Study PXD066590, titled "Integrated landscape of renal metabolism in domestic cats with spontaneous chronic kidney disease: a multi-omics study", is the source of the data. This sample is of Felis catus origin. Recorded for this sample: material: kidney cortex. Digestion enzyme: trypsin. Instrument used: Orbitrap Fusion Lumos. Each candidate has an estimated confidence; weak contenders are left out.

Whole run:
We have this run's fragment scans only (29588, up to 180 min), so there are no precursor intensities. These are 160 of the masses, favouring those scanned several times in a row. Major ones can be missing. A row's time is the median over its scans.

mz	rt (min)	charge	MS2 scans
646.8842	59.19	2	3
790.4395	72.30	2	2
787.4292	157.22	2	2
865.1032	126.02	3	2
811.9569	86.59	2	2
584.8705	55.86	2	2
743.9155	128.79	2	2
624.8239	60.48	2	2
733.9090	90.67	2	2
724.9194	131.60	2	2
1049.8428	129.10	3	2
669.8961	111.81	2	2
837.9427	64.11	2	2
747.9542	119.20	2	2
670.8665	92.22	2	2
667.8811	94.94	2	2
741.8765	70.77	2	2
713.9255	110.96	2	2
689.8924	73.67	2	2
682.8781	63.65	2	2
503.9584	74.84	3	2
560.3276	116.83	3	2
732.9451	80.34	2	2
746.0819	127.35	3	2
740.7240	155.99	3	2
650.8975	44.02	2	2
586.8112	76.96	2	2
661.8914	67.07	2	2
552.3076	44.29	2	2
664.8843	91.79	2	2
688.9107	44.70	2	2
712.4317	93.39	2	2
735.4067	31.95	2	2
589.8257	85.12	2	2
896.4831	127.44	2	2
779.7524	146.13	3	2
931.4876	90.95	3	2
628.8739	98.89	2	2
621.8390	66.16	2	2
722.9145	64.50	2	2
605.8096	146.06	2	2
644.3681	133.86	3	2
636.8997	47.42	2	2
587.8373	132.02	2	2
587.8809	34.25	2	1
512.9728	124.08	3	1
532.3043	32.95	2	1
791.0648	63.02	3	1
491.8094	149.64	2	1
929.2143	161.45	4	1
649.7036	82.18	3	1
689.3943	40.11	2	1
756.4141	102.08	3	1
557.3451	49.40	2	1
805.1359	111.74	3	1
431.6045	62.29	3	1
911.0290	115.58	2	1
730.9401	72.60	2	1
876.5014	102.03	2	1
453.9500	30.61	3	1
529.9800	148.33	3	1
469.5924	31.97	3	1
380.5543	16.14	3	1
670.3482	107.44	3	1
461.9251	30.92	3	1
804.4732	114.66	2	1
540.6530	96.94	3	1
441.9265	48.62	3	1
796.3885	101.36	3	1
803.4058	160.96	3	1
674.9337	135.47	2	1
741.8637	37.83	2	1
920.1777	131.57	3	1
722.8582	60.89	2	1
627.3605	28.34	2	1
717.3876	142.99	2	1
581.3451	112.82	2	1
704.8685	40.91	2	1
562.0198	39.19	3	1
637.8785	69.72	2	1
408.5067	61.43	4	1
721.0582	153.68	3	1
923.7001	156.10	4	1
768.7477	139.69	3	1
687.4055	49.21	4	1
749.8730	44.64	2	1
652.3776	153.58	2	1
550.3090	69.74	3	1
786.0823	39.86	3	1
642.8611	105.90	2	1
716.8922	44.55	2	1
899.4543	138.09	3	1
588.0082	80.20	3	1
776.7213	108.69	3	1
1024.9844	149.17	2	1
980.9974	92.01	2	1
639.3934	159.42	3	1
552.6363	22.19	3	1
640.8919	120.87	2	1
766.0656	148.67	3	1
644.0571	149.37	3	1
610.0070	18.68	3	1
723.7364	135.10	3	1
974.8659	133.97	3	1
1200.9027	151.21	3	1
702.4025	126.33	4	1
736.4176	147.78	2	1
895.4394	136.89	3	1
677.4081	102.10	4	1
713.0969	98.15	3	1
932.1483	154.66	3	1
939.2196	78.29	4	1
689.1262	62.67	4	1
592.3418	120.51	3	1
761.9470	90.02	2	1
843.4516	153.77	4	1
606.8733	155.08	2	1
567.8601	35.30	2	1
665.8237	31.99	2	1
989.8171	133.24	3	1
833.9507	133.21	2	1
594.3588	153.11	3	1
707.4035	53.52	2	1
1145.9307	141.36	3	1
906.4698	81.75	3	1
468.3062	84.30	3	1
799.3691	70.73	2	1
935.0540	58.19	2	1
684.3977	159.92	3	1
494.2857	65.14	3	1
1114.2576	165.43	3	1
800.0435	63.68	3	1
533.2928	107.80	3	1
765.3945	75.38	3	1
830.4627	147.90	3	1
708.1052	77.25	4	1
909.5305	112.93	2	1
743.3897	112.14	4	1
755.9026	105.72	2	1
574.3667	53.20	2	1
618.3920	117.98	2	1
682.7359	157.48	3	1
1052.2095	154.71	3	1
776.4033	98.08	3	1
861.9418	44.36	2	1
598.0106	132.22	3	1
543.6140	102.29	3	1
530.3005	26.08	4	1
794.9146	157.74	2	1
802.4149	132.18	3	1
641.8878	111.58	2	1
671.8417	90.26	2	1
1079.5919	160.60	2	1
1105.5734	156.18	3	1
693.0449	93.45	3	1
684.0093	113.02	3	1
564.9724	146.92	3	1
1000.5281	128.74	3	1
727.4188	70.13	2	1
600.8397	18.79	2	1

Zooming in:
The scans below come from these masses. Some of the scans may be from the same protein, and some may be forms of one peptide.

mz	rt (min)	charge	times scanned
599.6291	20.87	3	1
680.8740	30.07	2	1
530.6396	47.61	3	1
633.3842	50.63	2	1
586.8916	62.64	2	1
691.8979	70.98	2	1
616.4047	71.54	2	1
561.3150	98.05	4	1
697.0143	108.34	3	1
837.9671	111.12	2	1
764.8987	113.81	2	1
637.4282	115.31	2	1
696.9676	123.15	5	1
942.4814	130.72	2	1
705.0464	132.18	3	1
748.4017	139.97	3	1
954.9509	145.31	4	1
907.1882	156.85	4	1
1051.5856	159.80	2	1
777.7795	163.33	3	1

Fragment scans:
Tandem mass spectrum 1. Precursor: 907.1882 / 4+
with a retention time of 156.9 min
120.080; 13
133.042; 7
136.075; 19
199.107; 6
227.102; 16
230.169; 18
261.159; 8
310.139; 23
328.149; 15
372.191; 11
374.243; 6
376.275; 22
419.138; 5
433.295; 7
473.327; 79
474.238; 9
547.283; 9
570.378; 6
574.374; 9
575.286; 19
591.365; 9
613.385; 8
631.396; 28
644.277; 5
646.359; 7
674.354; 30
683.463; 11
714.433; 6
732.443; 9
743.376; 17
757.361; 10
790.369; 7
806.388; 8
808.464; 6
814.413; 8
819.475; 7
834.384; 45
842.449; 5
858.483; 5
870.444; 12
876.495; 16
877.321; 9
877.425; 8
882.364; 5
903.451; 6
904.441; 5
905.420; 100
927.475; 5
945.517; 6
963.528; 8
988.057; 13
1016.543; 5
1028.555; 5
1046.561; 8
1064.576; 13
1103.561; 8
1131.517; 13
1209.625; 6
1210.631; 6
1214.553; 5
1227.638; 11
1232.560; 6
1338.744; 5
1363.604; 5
Assignments:
120.080 → imm. F
133.042 → imm. C(cam)
136.075 → imm. Y
199.107 → internal-TP
227.102 → internal-PE
230.169 → whole tag
261.159 → internal-LF
310.139 → internal-PET-H2O
328.149 → internal-PET
374.243 → internal-LFL
376.275 → y(1)
419.138 → internal-SSED
473.327 → y(2)
474.238 → b(2)
574.374 → y(3)
575.286 → b(3)
613.385 → y(4)-H2O
631.396 → y(4)
646.359 → a(4)
674.354 → b(4)
714.433 → y(5)-H2O
732.443 → y(5)
806.388 → a(5)
819.475 → y(6)
834.384 → b(5)
858.483 → y(7)-H2O
876.495 → y(7)
877.425 → a(6)
905.420 → b(6)
945.517 → y(8)-H2O
963.528 → y(8)
1046.561 → y(9)-H2O
1064.576 → y(9)
1131.517 → b(8)
1209.625 → y(10)-H2O
1210.631 → y(10)-H2O isotope
1214.553 → b(9)-H2O
1227.638 → y(10)
1232.560 → b(9)
1363.604 → b(10)
Best candidate: (tmt)-EDTVC(cam)APETMSSEDMLFLLYTSGSTGTPK(tmt)
ID confidence: 99%
Protein: Acetyl-coenzyme A synthetase (ACSS1, A0ABI7VY41)

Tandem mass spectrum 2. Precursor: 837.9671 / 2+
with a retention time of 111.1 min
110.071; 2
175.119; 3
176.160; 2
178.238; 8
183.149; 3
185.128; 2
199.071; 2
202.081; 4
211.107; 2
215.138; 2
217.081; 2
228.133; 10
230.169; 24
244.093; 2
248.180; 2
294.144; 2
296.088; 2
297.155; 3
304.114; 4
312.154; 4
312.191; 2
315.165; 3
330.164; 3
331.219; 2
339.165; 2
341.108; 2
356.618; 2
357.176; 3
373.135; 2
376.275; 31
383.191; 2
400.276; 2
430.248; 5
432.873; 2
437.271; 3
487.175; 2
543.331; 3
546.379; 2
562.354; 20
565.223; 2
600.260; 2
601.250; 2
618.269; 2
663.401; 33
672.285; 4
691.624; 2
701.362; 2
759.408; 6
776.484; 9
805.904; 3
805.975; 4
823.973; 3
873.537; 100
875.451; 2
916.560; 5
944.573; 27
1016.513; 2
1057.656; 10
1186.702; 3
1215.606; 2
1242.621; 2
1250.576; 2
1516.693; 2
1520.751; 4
Assignments:
185.128 → internal-LA
199.071 → internal-SE-H2O
202.081 → internal-NS
211.107 → b(2)-NH3
215.138 → internal-IT
217.081 → internal-SE
228.133 → b(2)
230.169 → whole tag
297.155 → b(3)-H2O
304.114 → internal-SSE
312.154 → internal-SEL-H2O
312.191 → internal-PIT
315.165 → b(3)
330.164 → internal-SEL
376.275 → y(1)
562.354 → y(2)
600.260 → b(6)-H2O
601.250 → b(6)-NH3
618.269 → b(6)
663.401 → y(3)
776.484 → y(4)
873.537 → y(5)
944.573 → y(6)
1057.656 → y(7)
1186.702 → y(8)
Best candidate: LNSSSELAPITWK(tmt)
ID confidence: 99%
Protein: Glycine cleavage system P protein (GLDC, A0ABI7X759)

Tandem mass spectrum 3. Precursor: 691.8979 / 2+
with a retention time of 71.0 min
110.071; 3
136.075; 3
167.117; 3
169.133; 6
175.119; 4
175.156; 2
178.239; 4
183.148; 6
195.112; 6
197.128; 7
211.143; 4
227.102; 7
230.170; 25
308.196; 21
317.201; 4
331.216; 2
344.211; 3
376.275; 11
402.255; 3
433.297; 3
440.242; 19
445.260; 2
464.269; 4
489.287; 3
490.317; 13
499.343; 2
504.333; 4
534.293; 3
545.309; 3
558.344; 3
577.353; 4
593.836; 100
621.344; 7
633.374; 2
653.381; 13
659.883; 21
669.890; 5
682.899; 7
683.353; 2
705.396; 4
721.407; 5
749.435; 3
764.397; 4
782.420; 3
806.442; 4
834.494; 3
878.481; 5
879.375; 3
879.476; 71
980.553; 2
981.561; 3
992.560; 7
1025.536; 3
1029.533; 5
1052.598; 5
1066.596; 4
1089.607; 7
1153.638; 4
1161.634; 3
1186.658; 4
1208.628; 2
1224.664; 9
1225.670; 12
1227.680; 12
Assignments:
230.170 → whole tag
331.216 → b(1)
376.275 → y(1)
402.255 → b(2)
489.287 → b(3)
504.333 → y(2)
633.374 → y(3)
682.899 → precursor-NH3++
749.435 → b(5)
878.481 → b(6)
980.553 → y(6)
981.561 → y(6) isotope
Best candidate: (tmt)-TASLFEQK(tmt) isolated at M+1
ID confidence: 35%
Other possibilities: (tmt)-TASLFEQ(deam)K(tmt) - 30%; other - 35%
The extra dalton could be deamidation or an isotope peak.
Protein: C2 domain-containing protein (MYOF, A0ABI7XJ63), if the peptide is right

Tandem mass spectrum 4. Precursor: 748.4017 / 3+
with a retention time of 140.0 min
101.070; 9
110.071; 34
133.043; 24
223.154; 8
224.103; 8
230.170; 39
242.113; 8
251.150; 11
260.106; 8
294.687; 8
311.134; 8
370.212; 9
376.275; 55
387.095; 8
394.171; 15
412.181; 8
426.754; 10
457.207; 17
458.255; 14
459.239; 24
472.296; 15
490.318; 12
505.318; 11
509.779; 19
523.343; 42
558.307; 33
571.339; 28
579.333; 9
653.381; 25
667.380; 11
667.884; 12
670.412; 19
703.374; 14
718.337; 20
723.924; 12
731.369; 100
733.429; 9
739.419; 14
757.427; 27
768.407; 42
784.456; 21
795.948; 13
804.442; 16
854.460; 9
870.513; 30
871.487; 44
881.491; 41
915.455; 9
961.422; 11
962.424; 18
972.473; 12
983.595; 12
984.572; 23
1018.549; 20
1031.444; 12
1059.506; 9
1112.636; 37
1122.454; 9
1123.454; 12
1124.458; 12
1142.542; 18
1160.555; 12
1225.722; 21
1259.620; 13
Assignments:
133.043 → imm. C(cam)
224.103 → internal-PSG-H2O
230.170 → whole tag
242.113 → internal-PSG
376.275 → y(1)
458.255 → b(2)
523.343 → y(2)
571.339 → b(3)
653.381 → y(3)-NH3
670.412 → y(3)
703.374 → a(4)
731.369 → b(4)
784.456 → y(4)
854.460 → y(5)-NH3
871.487 → y(5)
915.455 → b(6)
972.473 → b(7)
984.572 → y(6)
1059.506 → b(8)
1142.542 → b(9)-H2O
1160.555 → b(9)
1259.620 → b(10)
Best candidate: (tmt)-NNLC(cam)PSGSTVISNFFK(tmt)
ID confidence: 99%
Protein: Tetraspanin (CD81, A0ABI7W5T5)
Likely also present: (tmt)-ELPSTLLELHLDYNK(tmt) (3+, m/z 748.43): b(2) 472.296, y(2) 490.318, b(5) 757.427, y(4) 768.407, b(6) 870.513, y(5) 881.491, b(7) 983.595, y(6) 1018.549, b(8) 1112.636, b(9) 1225.722

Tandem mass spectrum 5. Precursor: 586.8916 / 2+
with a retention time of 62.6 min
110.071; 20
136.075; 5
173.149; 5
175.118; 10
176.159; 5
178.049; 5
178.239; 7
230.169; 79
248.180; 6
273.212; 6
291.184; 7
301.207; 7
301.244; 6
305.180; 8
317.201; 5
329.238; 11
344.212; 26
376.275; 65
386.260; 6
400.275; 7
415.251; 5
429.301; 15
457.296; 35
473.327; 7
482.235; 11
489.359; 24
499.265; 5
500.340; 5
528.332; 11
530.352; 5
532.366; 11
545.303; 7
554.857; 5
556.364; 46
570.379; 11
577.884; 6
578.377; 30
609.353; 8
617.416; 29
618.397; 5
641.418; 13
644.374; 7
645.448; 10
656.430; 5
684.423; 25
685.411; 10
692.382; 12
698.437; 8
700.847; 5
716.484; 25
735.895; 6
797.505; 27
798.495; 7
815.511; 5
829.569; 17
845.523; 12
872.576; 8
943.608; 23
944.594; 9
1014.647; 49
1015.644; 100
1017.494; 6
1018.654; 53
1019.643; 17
Assignments:
230.169 → whole tag
273.212 → a(1)
301.207 → b(1)
376.275 → y(1)
400.275 → b(2)
500.340 → a(3)
528.332 → b(3)
532.366 → y(3)
577.884 → precursor-H2O++
578.377 → precursor-NH3++
641.418 → b(4)
645.448 → y(4)
698.437 → b(5)
797.505 → b(6)
872.576 → y(6)
Best candidate: (tmt)-AVQIGVK(tmt)
ID confidence: 65%
Other possibilities: other - 35%
Protein: Deoxyribonuclease TATDN1 (TATDN1, A0ABI7YKW8), if the peptide is right

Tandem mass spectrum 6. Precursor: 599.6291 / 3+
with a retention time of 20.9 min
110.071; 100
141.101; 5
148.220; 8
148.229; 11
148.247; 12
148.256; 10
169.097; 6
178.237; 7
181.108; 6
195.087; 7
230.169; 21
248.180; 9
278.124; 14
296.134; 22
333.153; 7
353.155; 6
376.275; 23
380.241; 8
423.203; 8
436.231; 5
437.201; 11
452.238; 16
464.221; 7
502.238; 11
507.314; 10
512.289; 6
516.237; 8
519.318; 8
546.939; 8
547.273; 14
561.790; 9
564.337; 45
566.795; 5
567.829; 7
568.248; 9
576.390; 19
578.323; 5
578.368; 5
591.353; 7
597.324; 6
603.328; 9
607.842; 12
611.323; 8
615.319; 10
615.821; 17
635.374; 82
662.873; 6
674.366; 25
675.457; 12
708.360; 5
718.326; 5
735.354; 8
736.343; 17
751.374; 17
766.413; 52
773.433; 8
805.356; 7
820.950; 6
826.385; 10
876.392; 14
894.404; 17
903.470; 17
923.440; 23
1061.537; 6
Assignments:
110.071 → imm. H
141.101 → internal-PA-CO
169.097 → internal-PA
195.087 → internal-HG
230.169 → whole tag
278.124 → b(3)-H2O
296.134 → b(3)
333.153 → b(7)++
353.155 → b(4)
376.275 → y(1)
452.238 → y(6)++
464.221 → internal-PASAH
507.314 → y(2)
516.237 → b(11)++
546.939 → y(14)+++
547.273 → y(14)+++ isotope
564.337 → y(3)
566.795 → y(9)++
568.248 → b(6)
615.319 → y(10)++
635.374 → y(4)
718.326 → b(8)-H2O
751.374 → y(13)++
766.413 → y(5)
805.356 → b(9)-H2O
876.392 → b(10)-H2O
894.404 → b(10)
903.470 → y(6)
1061.537 → y(8)
Best candidate: SAHGTNPASAHMAGMK(tmt)
ID confidence: 99%
Protein: Glycine cleavage system P protein (GLDC, A0ABI7X759)

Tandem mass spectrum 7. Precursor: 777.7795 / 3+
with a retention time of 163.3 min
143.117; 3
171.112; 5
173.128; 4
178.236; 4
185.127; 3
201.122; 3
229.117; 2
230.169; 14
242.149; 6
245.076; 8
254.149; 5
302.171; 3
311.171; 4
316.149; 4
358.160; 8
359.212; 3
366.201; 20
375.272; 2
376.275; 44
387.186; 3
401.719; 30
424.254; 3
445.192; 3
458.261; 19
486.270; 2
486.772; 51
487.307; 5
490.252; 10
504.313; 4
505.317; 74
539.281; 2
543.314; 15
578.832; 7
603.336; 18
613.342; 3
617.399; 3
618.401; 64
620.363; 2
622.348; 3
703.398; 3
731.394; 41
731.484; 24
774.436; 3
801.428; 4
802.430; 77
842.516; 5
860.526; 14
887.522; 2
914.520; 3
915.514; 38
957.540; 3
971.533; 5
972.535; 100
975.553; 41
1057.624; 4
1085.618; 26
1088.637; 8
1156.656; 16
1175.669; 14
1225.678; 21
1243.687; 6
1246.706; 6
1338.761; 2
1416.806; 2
Assignments:
143.117 → internal-LG-CO
171.112 → internal-LG
173.128 → internal-SI-CO
185.127 → internal-AL
201.122 → internal-SI
229.117 → internal-ID
230.169 → whole tag
242.149 → internal-LQ
245.076 → internal-DE
316.149 → internal-SID
358.160 → internal-IDE
359.212 → b(1)
376.275 → y(1)
387.186 → internal-ASID
445.192 → internal-SIDE
487.307 → y(2)-H2O
490.252 → b(2)
505.317 → y(2)
603.336 → b(3)
618.401 → y(3)
703.398 → a(4)
731.394 → b(4)
731.484 → y(4)
774.436 → a(5)
802.430 → b(5)
842.516 → y(5)-H2O
860.526 → y(5)
887.522 → a(6)
915.514 → b(6)
957.540 → y(6)-H2O
972.535 → b(7)
975.553 → y(6)
1057.624 → a(8)
1085.618 → b(8)
1088.637 → y(7)
1156.656 → b(9)
1175.669 → y(8)
1225.678 → b(10)-H2O
1243.687 → b(10)
1246.706 → y(9)
1338.761 → b(11)-H2O
1416.806 → y(11)
Best candidate: (tmt)-EMLQALGLASIDELIEK(tmt)
ID confidence: 99%
Protein: Glycine cleavage system P protein (GLDC, A0ABI7X759)

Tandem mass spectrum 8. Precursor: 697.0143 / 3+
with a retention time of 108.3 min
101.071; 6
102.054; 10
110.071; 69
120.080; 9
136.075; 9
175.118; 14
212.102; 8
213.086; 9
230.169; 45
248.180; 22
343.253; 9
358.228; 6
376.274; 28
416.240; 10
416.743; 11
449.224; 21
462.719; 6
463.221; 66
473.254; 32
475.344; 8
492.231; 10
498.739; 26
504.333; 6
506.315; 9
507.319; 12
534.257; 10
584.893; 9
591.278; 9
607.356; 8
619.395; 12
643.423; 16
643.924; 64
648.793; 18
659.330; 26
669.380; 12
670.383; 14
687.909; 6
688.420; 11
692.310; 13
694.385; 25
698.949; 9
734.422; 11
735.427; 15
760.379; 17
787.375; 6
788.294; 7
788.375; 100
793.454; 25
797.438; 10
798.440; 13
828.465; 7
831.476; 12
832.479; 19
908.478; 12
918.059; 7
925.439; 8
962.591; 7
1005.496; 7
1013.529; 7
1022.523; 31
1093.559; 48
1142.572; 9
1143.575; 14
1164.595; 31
Assignments:
101.071 → imm. Q
102.054 → imm. E
110.071 → imm. H
120.080 → imm. F
175.118 → y(1)
230.169 → whole tag
358.228 → b(1)
463.221 → b(5)++
473.254 → b(2)
498.739 → b(6)++
534.257 → b(7)++
591.278 → b(8)++
607.356 → y(5)
648.793 → b(9)++
659.330 → b(3)
694.385 → y(6)
760.379 → a(4)
788.375 → b(4)
793.454 → y(7)
908.478 → y(8)
925.439 → b(5)
1005.496 → y(9)-NH3
1022.523 → y(9)
1093.559 → y(10)
1164.595 → y(11)
Best candidate: (tmt)-QDWEHAANDVSFATIR
ID confidence: 99%
Protein: Signal transducer and activator of transcription (STAT1, A0ABI7ZKF4)

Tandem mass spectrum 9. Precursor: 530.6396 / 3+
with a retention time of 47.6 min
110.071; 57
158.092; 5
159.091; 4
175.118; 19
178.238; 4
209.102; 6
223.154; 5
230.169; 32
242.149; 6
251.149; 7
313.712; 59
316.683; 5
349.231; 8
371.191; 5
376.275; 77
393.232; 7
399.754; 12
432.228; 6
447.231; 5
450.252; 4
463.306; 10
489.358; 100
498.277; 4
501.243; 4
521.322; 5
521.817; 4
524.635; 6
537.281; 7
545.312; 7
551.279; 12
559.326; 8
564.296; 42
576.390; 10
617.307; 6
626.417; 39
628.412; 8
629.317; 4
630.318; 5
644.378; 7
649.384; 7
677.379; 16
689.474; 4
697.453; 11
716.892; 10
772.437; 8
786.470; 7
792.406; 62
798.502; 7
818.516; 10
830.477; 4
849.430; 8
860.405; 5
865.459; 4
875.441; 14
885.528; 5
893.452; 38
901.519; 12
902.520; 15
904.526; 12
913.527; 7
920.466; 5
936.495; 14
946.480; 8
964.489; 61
Assignments:
110.071 → imm. H
209.102 → internal-AH
223.154 → internal-HL-CO
230.169 → whole tag
251.149 → internal-HL
313.712 → y(3)++
349.231 → y(4)++
376.275 → y(1)
393.232 → b(1)
399.754 → y(5)++
450.252 → b(2)
489.358 → y(2)
524.635 → precursor-H2O+++
551.279 → b(8)++
564.296 → b(3)
626.417 → y(3)
649.384 → a(4)
677.379 → b(4)
697.453 → y(4)
792.406 → b(5)
798.502 → y(5)
865.459 → a(6)
875.441 → b(6)-H2O
893.452 → b(6)
913.527 → y(6)
936.495 → a(7)
946.480 → b(7)-H2O
964.489 → b(7)
Best candidate: (tmt)-YGNIDTAHLK(tmt)
ID confidence: 99%
Protein: Glycine cleavage system P protein (GLDC, A0ABI7X759)

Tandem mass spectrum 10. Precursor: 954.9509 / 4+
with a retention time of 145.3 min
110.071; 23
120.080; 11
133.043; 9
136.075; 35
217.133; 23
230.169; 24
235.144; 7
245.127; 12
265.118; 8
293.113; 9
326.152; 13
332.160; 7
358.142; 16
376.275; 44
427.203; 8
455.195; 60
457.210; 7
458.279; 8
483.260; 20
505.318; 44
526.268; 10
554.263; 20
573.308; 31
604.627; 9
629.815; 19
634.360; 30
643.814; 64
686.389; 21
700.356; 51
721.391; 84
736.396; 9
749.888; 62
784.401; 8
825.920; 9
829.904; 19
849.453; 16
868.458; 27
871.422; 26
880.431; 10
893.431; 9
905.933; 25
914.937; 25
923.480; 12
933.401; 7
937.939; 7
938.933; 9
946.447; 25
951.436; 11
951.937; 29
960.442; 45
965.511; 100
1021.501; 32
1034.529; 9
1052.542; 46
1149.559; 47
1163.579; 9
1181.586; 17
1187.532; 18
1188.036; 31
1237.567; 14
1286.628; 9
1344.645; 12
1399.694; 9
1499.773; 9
Assignments:
110.071 → imm. H
120.080 → imm. F
133.043 → imm. C(cam)
136.075 → imm. Y
217.133 → internal-PF-CO
230.169 → whole tag
245.127 → internal-PF
265.118 → internal-YE-CO
293.113 → internal-YE
326.152 → internal-PPM
332.160 → internal-SPF
358.142 → internal-PME
376.275 → y(1)
455.195 → internal-PPME
457.210 → internal-PMEV
458.279 → b(2)
483.260 → y(6)++
505.318 → y(2)
554.263 → internal-PPMEV
573.308 → b(3)
634.360 → y(3)
643.814 → b(9)++
686.389 → b(4)
700.356 → b(10)++
721.391 → y(4)
749.888 → b(11)++
829.904 → b(12)++
849.453 → b(5)
868.458 → y(5)
871.422 → b(13)-H2O++
880.431 → b(13)++
951.436 → b(14)-H2O++
951.937 → b(14)-NH3++
960.442 → b(14)++
965.511 → y(6)
1021.501 → b(7)
1034.529 → y(7)-H2O
1052.542 → y(7)
1149.559 → b(8)
1163.579 → y(8)-H2O
1181.586 → y(8)
1187.532 → b(18)++
1188.036 → b(18)++ isotope
1286.628 → b(9)
1344.645 → y(9)
1399.694 → b(10)
Best candidate: (tmt)-IDDIYGDQHLVC(cam)TC(cam)PPMEVYESPFSEEK(tmt)
ID confidence: 99%
Protein: Glycine cleavage system P protein (GLDC, A0ABI7X759)

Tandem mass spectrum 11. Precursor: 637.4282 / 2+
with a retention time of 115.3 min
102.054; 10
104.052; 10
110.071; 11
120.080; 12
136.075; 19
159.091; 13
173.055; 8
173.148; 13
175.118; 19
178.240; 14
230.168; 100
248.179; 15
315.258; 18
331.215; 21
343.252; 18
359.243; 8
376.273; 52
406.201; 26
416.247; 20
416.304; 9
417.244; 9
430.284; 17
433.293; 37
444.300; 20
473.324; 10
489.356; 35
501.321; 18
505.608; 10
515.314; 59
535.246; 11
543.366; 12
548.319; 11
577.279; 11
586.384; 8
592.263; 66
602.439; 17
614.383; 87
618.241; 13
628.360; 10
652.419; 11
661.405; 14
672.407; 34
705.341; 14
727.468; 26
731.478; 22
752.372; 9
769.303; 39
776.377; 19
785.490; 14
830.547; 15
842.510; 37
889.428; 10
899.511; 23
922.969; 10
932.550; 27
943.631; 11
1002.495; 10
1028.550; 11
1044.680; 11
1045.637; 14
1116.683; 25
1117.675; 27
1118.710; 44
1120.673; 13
Assignments:
102.054 → imm. E
230.168 → whole tag
331.215 → b(1)
359.243 → y(1)-NH3
376.273 → y(1)
416.304 → a(2)
444.300 → b(2)
489.356 → y(2)
543.366 → b(3)
602.439 → y(3)
672.407 → b(4)
731.478 → y(4)
785.490 → b(5)
830.547 → y(5)
943.631 → y(6)
Best candidate: (tmt)-TLVEIIK(tmt)
ID confidence: 99%
Protein: GB1/RHD3-type G domain-containing protein (GBP6, A0ABI7YYN4)

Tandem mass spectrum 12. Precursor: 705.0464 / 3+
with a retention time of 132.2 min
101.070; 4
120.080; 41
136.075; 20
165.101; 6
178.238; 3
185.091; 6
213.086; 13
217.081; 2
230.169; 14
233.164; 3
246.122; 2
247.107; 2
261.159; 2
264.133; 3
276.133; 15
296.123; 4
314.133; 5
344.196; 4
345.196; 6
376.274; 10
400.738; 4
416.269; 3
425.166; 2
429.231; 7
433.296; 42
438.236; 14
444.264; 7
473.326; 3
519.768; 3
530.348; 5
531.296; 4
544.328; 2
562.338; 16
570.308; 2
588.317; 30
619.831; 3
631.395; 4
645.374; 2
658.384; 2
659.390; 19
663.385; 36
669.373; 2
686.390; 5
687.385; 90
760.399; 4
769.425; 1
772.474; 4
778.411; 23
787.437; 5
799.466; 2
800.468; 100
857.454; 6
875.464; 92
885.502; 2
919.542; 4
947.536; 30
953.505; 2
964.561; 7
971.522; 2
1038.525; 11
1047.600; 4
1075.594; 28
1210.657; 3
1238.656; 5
Assignments:
101.070 → imm. Q
120.080 → imm. F
136.075 → imm. Y
185.091 → internal-PD-CO
213.086 → internal-PD
217.081 → internal-DT
230.169 → whole tag
233.164 → internal-LF-CO
261.159 → internal-LF
276.133 → internal-FQ
296.123 → internal-PDT-H2O
314.133 → internal-PDT
345.196 → b(1)
376.274 → y(1)
416.269 → a(2)
429.231 → y(6)-H2O++
433.296 → y(2)
438.236 → y(6)++
444.264 → b(2)
519.768 → y(7)++
531.296 → b(3)
544.328 → y(3)-H2O
562.338 → y(3)
570.308 → b(4)-H2O
588.317 → b(4)
645.374 → y(4)-H2O
659.390 → a(5)
663.385 → y(4)
669.373 → b(5)-H2O
687.385 → b(5)
760.399 → y(5)-H2O
772.474 → a(6)
778.411 → y(5)
800.468 → b(6)
857.454 → y(6)-H2O
875.464 → y(6)
919.542 → a(7)
947.536 → b(7)
1038.525 → y(7)
1047.600 → a(8)
1075.594 → b(8)
1210.657 → a(9)
1238.656 → b(9)
Best candidate: (tmt)-DVSGVLFQYPDTEGK(tmt)
ID confidence: 99%
Protein: Glycine cleavage system P protein (GLDC, A0ABI7X759)

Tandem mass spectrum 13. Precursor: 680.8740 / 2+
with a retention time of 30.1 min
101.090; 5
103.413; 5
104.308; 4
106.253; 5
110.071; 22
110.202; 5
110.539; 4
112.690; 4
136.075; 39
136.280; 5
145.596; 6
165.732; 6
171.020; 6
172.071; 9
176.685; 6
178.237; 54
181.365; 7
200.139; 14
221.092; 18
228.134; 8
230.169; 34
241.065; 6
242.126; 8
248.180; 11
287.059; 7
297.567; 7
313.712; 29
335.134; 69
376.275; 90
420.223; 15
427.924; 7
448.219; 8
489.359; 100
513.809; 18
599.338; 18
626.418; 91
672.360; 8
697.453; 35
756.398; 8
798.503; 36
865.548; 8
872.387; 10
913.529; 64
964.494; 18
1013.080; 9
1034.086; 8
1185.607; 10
Relative to scan 9, this peptide measures about 229.16 Da lighter. Shared peaks include scan 9's y(1), y(2), y(3), y(4), y(5) and y(6). Shifted by that mass: that scan's b(2) to 221.092, b(3) to 335.134, b(4) to 448.219.
Assignments:
110.071 → imm. H
136.075 → imm. Y
172.071 → internal-GN
200.139 → internal-NI-CO
221.092 → b(2)
228.134 → internal-NI
230.169 → whole tag
335.134 → b(3)
376.275 → y(1)
420.223 → a(4)
448.219 → b(4)
489.359 → y(2)
513.809 → y(7)++
599.338 → y(9)++
626.418 → y(3)
672.360 → precursor-NH3++
697.453 → y(4)
798.503 → y(5)
872.387 → b(8)
913.529 → y(6)
Best candidate: YGNIDTAHLK(tmt)
ID confidence: 99%
Protein: Glycine cleavage system P protein (GLDC, A0ABI7X759)

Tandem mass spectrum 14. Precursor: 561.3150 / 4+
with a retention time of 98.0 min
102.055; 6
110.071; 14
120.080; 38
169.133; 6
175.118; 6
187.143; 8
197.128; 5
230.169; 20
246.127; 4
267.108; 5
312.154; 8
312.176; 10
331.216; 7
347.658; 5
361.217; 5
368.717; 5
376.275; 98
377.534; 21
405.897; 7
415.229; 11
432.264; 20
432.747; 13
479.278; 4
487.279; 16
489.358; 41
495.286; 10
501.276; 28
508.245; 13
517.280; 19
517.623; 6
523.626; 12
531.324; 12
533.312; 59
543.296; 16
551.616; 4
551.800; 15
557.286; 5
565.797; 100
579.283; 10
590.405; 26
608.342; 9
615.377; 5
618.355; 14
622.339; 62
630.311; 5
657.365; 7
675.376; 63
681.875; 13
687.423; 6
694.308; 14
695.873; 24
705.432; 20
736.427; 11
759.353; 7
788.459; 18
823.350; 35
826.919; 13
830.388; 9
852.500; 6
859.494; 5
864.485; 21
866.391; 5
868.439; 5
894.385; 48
Assignments:
102.055 → imm. E
110.071 → imm. H
120.080 → imm. F
230.169 → whole tag
267.108 → internal-HE
312.176 → b(4)++
368.717 → b(5)++
376.275 → y(1)
377.534 → b(8)+++
415.229 → b(9)+++
432.747 → b(6)++
489.358 → y(2)
495.286 → b(3)
501.276 → b(7)++
551.616 → b(12)+++
557.286 → b(8)-NH3++
565.797 → b(8)++
590.405 → y(3)
622.339 → b(9)++
687.423 → y(4)-H2O
695.873 → b(10)++
705.432 → y(4)
736.427 → b(5)
826.919 → b(12)++
852.500 → y(5)
864.485 → b(6)
868.439 → b(13)-H2O++
Best candidate: (tmt)-AGHQLQHELFFDTLK(tmt)
ID confidence: 99%
Protein: Glycine cleavage system P protein (GLDC, A0ABI7X759)

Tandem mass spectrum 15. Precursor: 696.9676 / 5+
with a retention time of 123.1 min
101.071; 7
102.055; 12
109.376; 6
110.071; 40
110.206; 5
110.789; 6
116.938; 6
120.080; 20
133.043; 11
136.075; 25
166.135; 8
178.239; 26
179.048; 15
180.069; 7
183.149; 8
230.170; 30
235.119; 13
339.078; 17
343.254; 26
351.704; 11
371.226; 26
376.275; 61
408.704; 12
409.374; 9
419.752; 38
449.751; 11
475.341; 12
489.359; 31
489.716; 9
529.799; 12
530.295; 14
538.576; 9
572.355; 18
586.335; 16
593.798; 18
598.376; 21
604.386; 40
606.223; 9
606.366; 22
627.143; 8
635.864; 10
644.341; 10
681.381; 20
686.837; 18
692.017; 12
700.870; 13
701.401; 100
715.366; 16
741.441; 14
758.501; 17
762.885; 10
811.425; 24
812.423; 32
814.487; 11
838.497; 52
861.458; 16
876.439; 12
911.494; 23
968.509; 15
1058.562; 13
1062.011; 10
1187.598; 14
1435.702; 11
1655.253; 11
Assignments:
102.055 → imm. E
110.071 → imm. H
136.075 → imm. Y
230.170 → whole tag
235.119 → internal-HP
343.254 → b(1)
371.226 → y(4)++
376.275 → y(1)
419.752 → y(5)++
489.359 → y(2)
529.799 → y(7)++
572.355 → b(4)
586.335 → y(8)++
604.386 → y(3)
635.864 → y(9)++
701.401 → b(5)
741.441 → y(4)
814.487 → b(6)
838.497 → y(5)
1058.562 → b(8)
Best candidate: (tmt)-LGTAEIEDSMASHPAVAETAVIGYPHDIK(tmt)
ID confidence: 90%
Protein: Acetyl-coenzyme A synthetase (ACSS1, A0ABI7VY41)

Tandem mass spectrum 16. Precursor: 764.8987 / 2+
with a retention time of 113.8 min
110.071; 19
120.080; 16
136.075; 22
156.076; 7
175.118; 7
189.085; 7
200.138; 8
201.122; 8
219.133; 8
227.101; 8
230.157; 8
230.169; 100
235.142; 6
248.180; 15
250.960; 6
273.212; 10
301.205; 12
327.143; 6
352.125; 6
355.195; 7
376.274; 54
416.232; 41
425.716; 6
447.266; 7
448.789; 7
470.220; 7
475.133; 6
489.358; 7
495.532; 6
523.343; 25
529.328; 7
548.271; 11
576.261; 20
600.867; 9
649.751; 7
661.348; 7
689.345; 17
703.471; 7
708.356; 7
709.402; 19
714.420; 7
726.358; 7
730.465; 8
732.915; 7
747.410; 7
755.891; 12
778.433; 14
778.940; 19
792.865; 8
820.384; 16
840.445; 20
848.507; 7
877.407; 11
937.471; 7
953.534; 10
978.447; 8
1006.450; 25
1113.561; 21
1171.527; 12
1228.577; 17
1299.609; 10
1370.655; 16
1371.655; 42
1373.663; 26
Assignments:
120.080 → imm. F
230.169 → whole tag
273.212 → a(1)
301.205 → b(1)
376.274 → y(1)
416.232 → b(2)
523.343 → y(2)
548.271 → a(3)
576.261 → b(3)
661.348 → a(4)
689.345 → b(4)
709.402 → y(4)
755.891 → precursor-H2O++
820.384 → b(5)
840.445 → y(5)
877.407 → b(6)
953.534 → y(6)
978.447 → a(7)
1006.450 → b(7)
1113.561 → y(7)
1228.577 → y(8)
Best candidate: (tmt)-ADC(cam)LMGEFK(tmt)
ID confidence: 99%
Protein: C2 domain-containing protein (MYOF, A0ABI7XJ63)

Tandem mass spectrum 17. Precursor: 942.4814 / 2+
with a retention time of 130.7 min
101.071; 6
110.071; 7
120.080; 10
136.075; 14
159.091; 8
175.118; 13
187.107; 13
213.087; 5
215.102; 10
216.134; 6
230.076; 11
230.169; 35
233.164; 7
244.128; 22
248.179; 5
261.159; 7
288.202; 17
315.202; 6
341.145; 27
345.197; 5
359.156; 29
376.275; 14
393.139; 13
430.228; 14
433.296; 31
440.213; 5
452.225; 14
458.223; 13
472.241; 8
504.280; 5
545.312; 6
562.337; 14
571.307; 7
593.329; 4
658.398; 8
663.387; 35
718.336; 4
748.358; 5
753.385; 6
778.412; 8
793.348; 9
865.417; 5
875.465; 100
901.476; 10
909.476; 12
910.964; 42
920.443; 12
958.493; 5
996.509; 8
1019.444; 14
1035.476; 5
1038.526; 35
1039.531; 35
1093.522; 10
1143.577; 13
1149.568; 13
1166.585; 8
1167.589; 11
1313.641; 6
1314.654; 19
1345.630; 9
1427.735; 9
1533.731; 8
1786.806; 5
Against scan 12, this peptide measures about 229.17 Da lighter. Recurring here: that scan's y(1), y(2), y(3), y(4), y(5), y(6) and y(7). Moved by the same mass: that scan's b(2) to 215.102, b(4) to 359.156, b(5) to 458.223, b(6) to 571.307.
Assignments:
101.071 → imm. Q
120.080 → imm. F
136.075 → imm. Y
187.107 → a(2)
213.087 → internal-PD
215.102 → b(2)
230.169 → whole tag
233.164 → internal-LF-CO
244.128 → internal-VSG
261.159 → internal-LF
341.145 → b(4)-H2O
359.156 → b(4)
376.275 → y(1)
430.228 → a(5)
433.296 → y(2)
440.213 → b(5)-H2O
458.223 → b(5)
545.312 → y(3)-NH3
562.337 → y(3)
571.307 → b(6)
663.387 → y(4)
778.412 → y(5)
875.465 → y(6)
1038.526 → y(7)
1039.531 → y(7) isotope
1149.568 → y(8)-NH3
1166.585 → y(8)
1167.589 → y(8) isotope
Best candidate: DVSGVLFQYPDTEGK(tmt)
ID confidence: 99%
Protein: Glycine cleavage system P protein (GLDC, A0ABI7X759)

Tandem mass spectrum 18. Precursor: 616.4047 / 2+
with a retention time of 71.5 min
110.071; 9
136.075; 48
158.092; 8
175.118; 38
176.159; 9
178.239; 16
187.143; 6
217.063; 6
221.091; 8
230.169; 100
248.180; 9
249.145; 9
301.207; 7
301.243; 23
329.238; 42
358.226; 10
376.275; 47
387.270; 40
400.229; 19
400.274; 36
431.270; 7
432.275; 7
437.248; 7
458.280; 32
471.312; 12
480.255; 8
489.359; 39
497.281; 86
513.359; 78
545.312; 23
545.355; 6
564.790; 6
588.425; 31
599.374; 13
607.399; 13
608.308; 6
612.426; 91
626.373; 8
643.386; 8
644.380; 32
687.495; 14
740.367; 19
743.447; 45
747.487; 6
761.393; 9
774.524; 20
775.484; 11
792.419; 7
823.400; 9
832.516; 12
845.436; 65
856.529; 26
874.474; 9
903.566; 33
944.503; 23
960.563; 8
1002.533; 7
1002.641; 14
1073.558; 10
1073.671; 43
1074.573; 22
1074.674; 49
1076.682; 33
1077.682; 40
Assignments:
230.169 → whole tag
301.243 → a(1)
329.238 → b(1)
376.275 → y(1)
458.280 → b(2)
489.359 → y(2)
545.312 → b(3)
588.425 → y(3)
607.399 → precursor-H2O++
626.373 → b(4)-H2O
644.380 → b(4)
687.495 → y(4)
743.447 → b(5)
774.524 → y(5)
856.529 → b(6)
903.566 → y(6)
Best candidate: (tmt)-VESVVIK(tmt)
ID confidence: 99%
Protein: C2 domain-containing protein (MYOF, A0ABI7XJ63)

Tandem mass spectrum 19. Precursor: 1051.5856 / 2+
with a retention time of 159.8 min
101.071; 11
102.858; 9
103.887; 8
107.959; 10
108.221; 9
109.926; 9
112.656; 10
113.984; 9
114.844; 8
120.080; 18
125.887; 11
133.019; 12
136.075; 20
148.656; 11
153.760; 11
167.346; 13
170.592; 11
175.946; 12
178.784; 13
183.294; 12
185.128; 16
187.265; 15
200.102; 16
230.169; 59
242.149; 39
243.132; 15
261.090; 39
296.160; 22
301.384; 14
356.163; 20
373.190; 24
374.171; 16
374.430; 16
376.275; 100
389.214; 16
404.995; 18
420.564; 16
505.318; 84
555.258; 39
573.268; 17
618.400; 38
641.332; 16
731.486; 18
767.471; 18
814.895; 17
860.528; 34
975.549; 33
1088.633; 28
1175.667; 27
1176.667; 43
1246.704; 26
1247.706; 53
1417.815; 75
Relative to scan 7, the neutral mass is about 229.16 Da lighter. Shared peaks include scan 7's y(2), y(3), y(4), y(5), y(6), y(7), y(8) and y(9). Moved by the same mass: scan 7's b(2) to 261.090, b(3) to 374.171, b(5) to 573.268.
Assignments:
101.071 → imm. Q
185.128 → internal-AL
200.102 → internal-QA
230.169 → whole tag
242.149 → internal-LQ
243.132 → internal-EL
261.090 → b(2)
356.163 → b(3)-H2O
373.190 → internal-MLQ
374.171 → b(3)
376.275 → y(1)
505.318 → y(2)
555.258 → b(5)-H2O
573.268 → b(5)
618.400 → y(3)
731.486 → y(4)
860.528 → y(5)
975.549 → y(6)
1088.633 → y(7)
1175.667 → y(8)
1246.704 → y(9)
Best candidate: EMLQALGLASIDELIEK(tmt)
ID confidence: 99%
Protein: Glycine cleavage system P protein (GLDC, A0ABI7X759)

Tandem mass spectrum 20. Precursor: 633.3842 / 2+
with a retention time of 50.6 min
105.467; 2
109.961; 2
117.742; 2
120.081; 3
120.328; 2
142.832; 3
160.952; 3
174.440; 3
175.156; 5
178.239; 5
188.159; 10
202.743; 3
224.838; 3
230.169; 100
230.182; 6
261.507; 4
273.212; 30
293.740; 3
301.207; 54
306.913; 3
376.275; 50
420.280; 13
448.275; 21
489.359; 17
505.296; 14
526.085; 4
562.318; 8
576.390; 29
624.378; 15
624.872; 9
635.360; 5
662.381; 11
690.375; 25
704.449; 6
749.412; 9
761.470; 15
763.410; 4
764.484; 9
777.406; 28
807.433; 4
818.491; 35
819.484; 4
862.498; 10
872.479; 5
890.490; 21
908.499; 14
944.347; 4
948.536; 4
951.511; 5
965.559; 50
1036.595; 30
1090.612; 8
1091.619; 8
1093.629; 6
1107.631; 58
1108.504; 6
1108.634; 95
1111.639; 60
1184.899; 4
Assignments:
120.081 → imm. F
230.169 → whole tag
273.212 → a(1)
301.207 → b(1)
376.275 → y(1)
420.280 → a(2)
448.275 → b(2)
489.359 → y(2)
505.296 → b(3)
562.318 → b(4)
576.390 → y(3)
624.378 → precursor-H2O++
624.872 → precursor-NH3++
662.381 → a(5)
690.375 → b(5)
704.449 → y(4)
749.412 → a(6)
761.470 → y(5)
777.406 → b(6)
818.491 → y(6)
862.498 → a(7)
872.479 → b(7)-H2O
890.490 → b(7)
948.536 → y(7)-NH3
965.559 → y(7)
Best candidate: (tmt)-AFGGQSLK(tmt)
ID confidence: 99%
Protein: Succinate dehydrogenase [ubiquinone] flavoprotein subunit, mitochondrial (SDHA, A0ABI7VTC6)

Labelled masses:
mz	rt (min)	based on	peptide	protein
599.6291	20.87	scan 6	SAHGTNPASAHMAGMK(tmt)	GLDC
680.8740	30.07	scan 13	YGNIDTAHLK(tmt)	GLDC
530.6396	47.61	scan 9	(tmt)-YGNIDTAHLK(tmt)	GLDC
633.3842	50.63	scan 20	(tmt)-AFGGQSLK(tmt)	SDHA
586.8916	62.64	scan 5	(tmt)-AVQIGVK(tmt) (uncertain)	TATDN1, if the peptide is right
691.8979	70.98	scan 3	(tmt)-TASLFEQK(tmt) isolated at M+1 (only a guess)	MYOF, if the peptide is right
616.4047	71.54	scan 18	(tmt)-VESVVIK(tmt)	MYOF
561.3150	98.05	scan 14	(tmt)-AGHQLQHELFFDTLK(tmt)	GLDC
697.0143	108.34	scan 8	(tmt)-QDWEHAANDVSFATIR	STAT1
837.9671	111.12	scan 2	LNSSSELAPITWK(tmt)	GLDC
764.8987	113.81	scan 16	(tmt)-ADC(cam)LMGEFK(tmt)	MYOF
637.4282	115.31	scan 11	(tmt)-TLVEIIK(tmt)	GBP6
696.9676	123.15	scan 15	(tmt)-LGTAEIEDSMASHPAVAETAVIGYPHDIK(tmt)	ACSS1
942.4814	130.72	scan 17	DVSGVLFQYPDTEGK(tmt)	GLDC
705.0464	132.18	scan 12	(tmt)-DVSGVLFQYPDTEGK(tmt)	GLDC
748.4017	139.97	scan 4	(tmt)-NNLC(cam)PSGSTVISNFFK(tmt)	CD81
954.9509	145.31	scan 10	(tmt)-IDDIYGDQHLVC(cam)TC(cam)PPMEVYESPFSEEK(tmt)	GLDC
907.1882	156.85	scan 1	(tmt)-EDTVC(cam)APETMSSEDMLFLLYTSGSTGTPK(tmt)	ACSS1
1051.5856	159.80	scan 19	EMLQALGLASIDELIEK(tmt)	GLDC
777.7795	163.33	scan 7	(tmt)-EMLQALGLASIDELIEK(tmt)	GLDC

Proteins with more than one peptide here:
- Scans 1 and 15: 2 peptides of Acetyl-coenzyme A synthetase (ACSS1, A0ABI7VY41). These scans cover residues 337-365 and 623-651 of its 752 residues.
- Scans 2, 6, 7, 9, 10, 12, 13, 14, 17 and 19: 7 peptides of Glycine cleavage system P protein (GLDC, A0ABI7X759). These scans cover residues 76-92, 257-271, 424-438, 561-573, 648-663, 672-681 and 988-1015 of its 1019 residues.
- Scans 16 and 18: 2 peptides of C2 domain-containing protein (MYOF, A0ABI7XJ63). These scans cover residues 273-281 and 1338-1344 of its 2080 residues. Scan 3 may belong here too.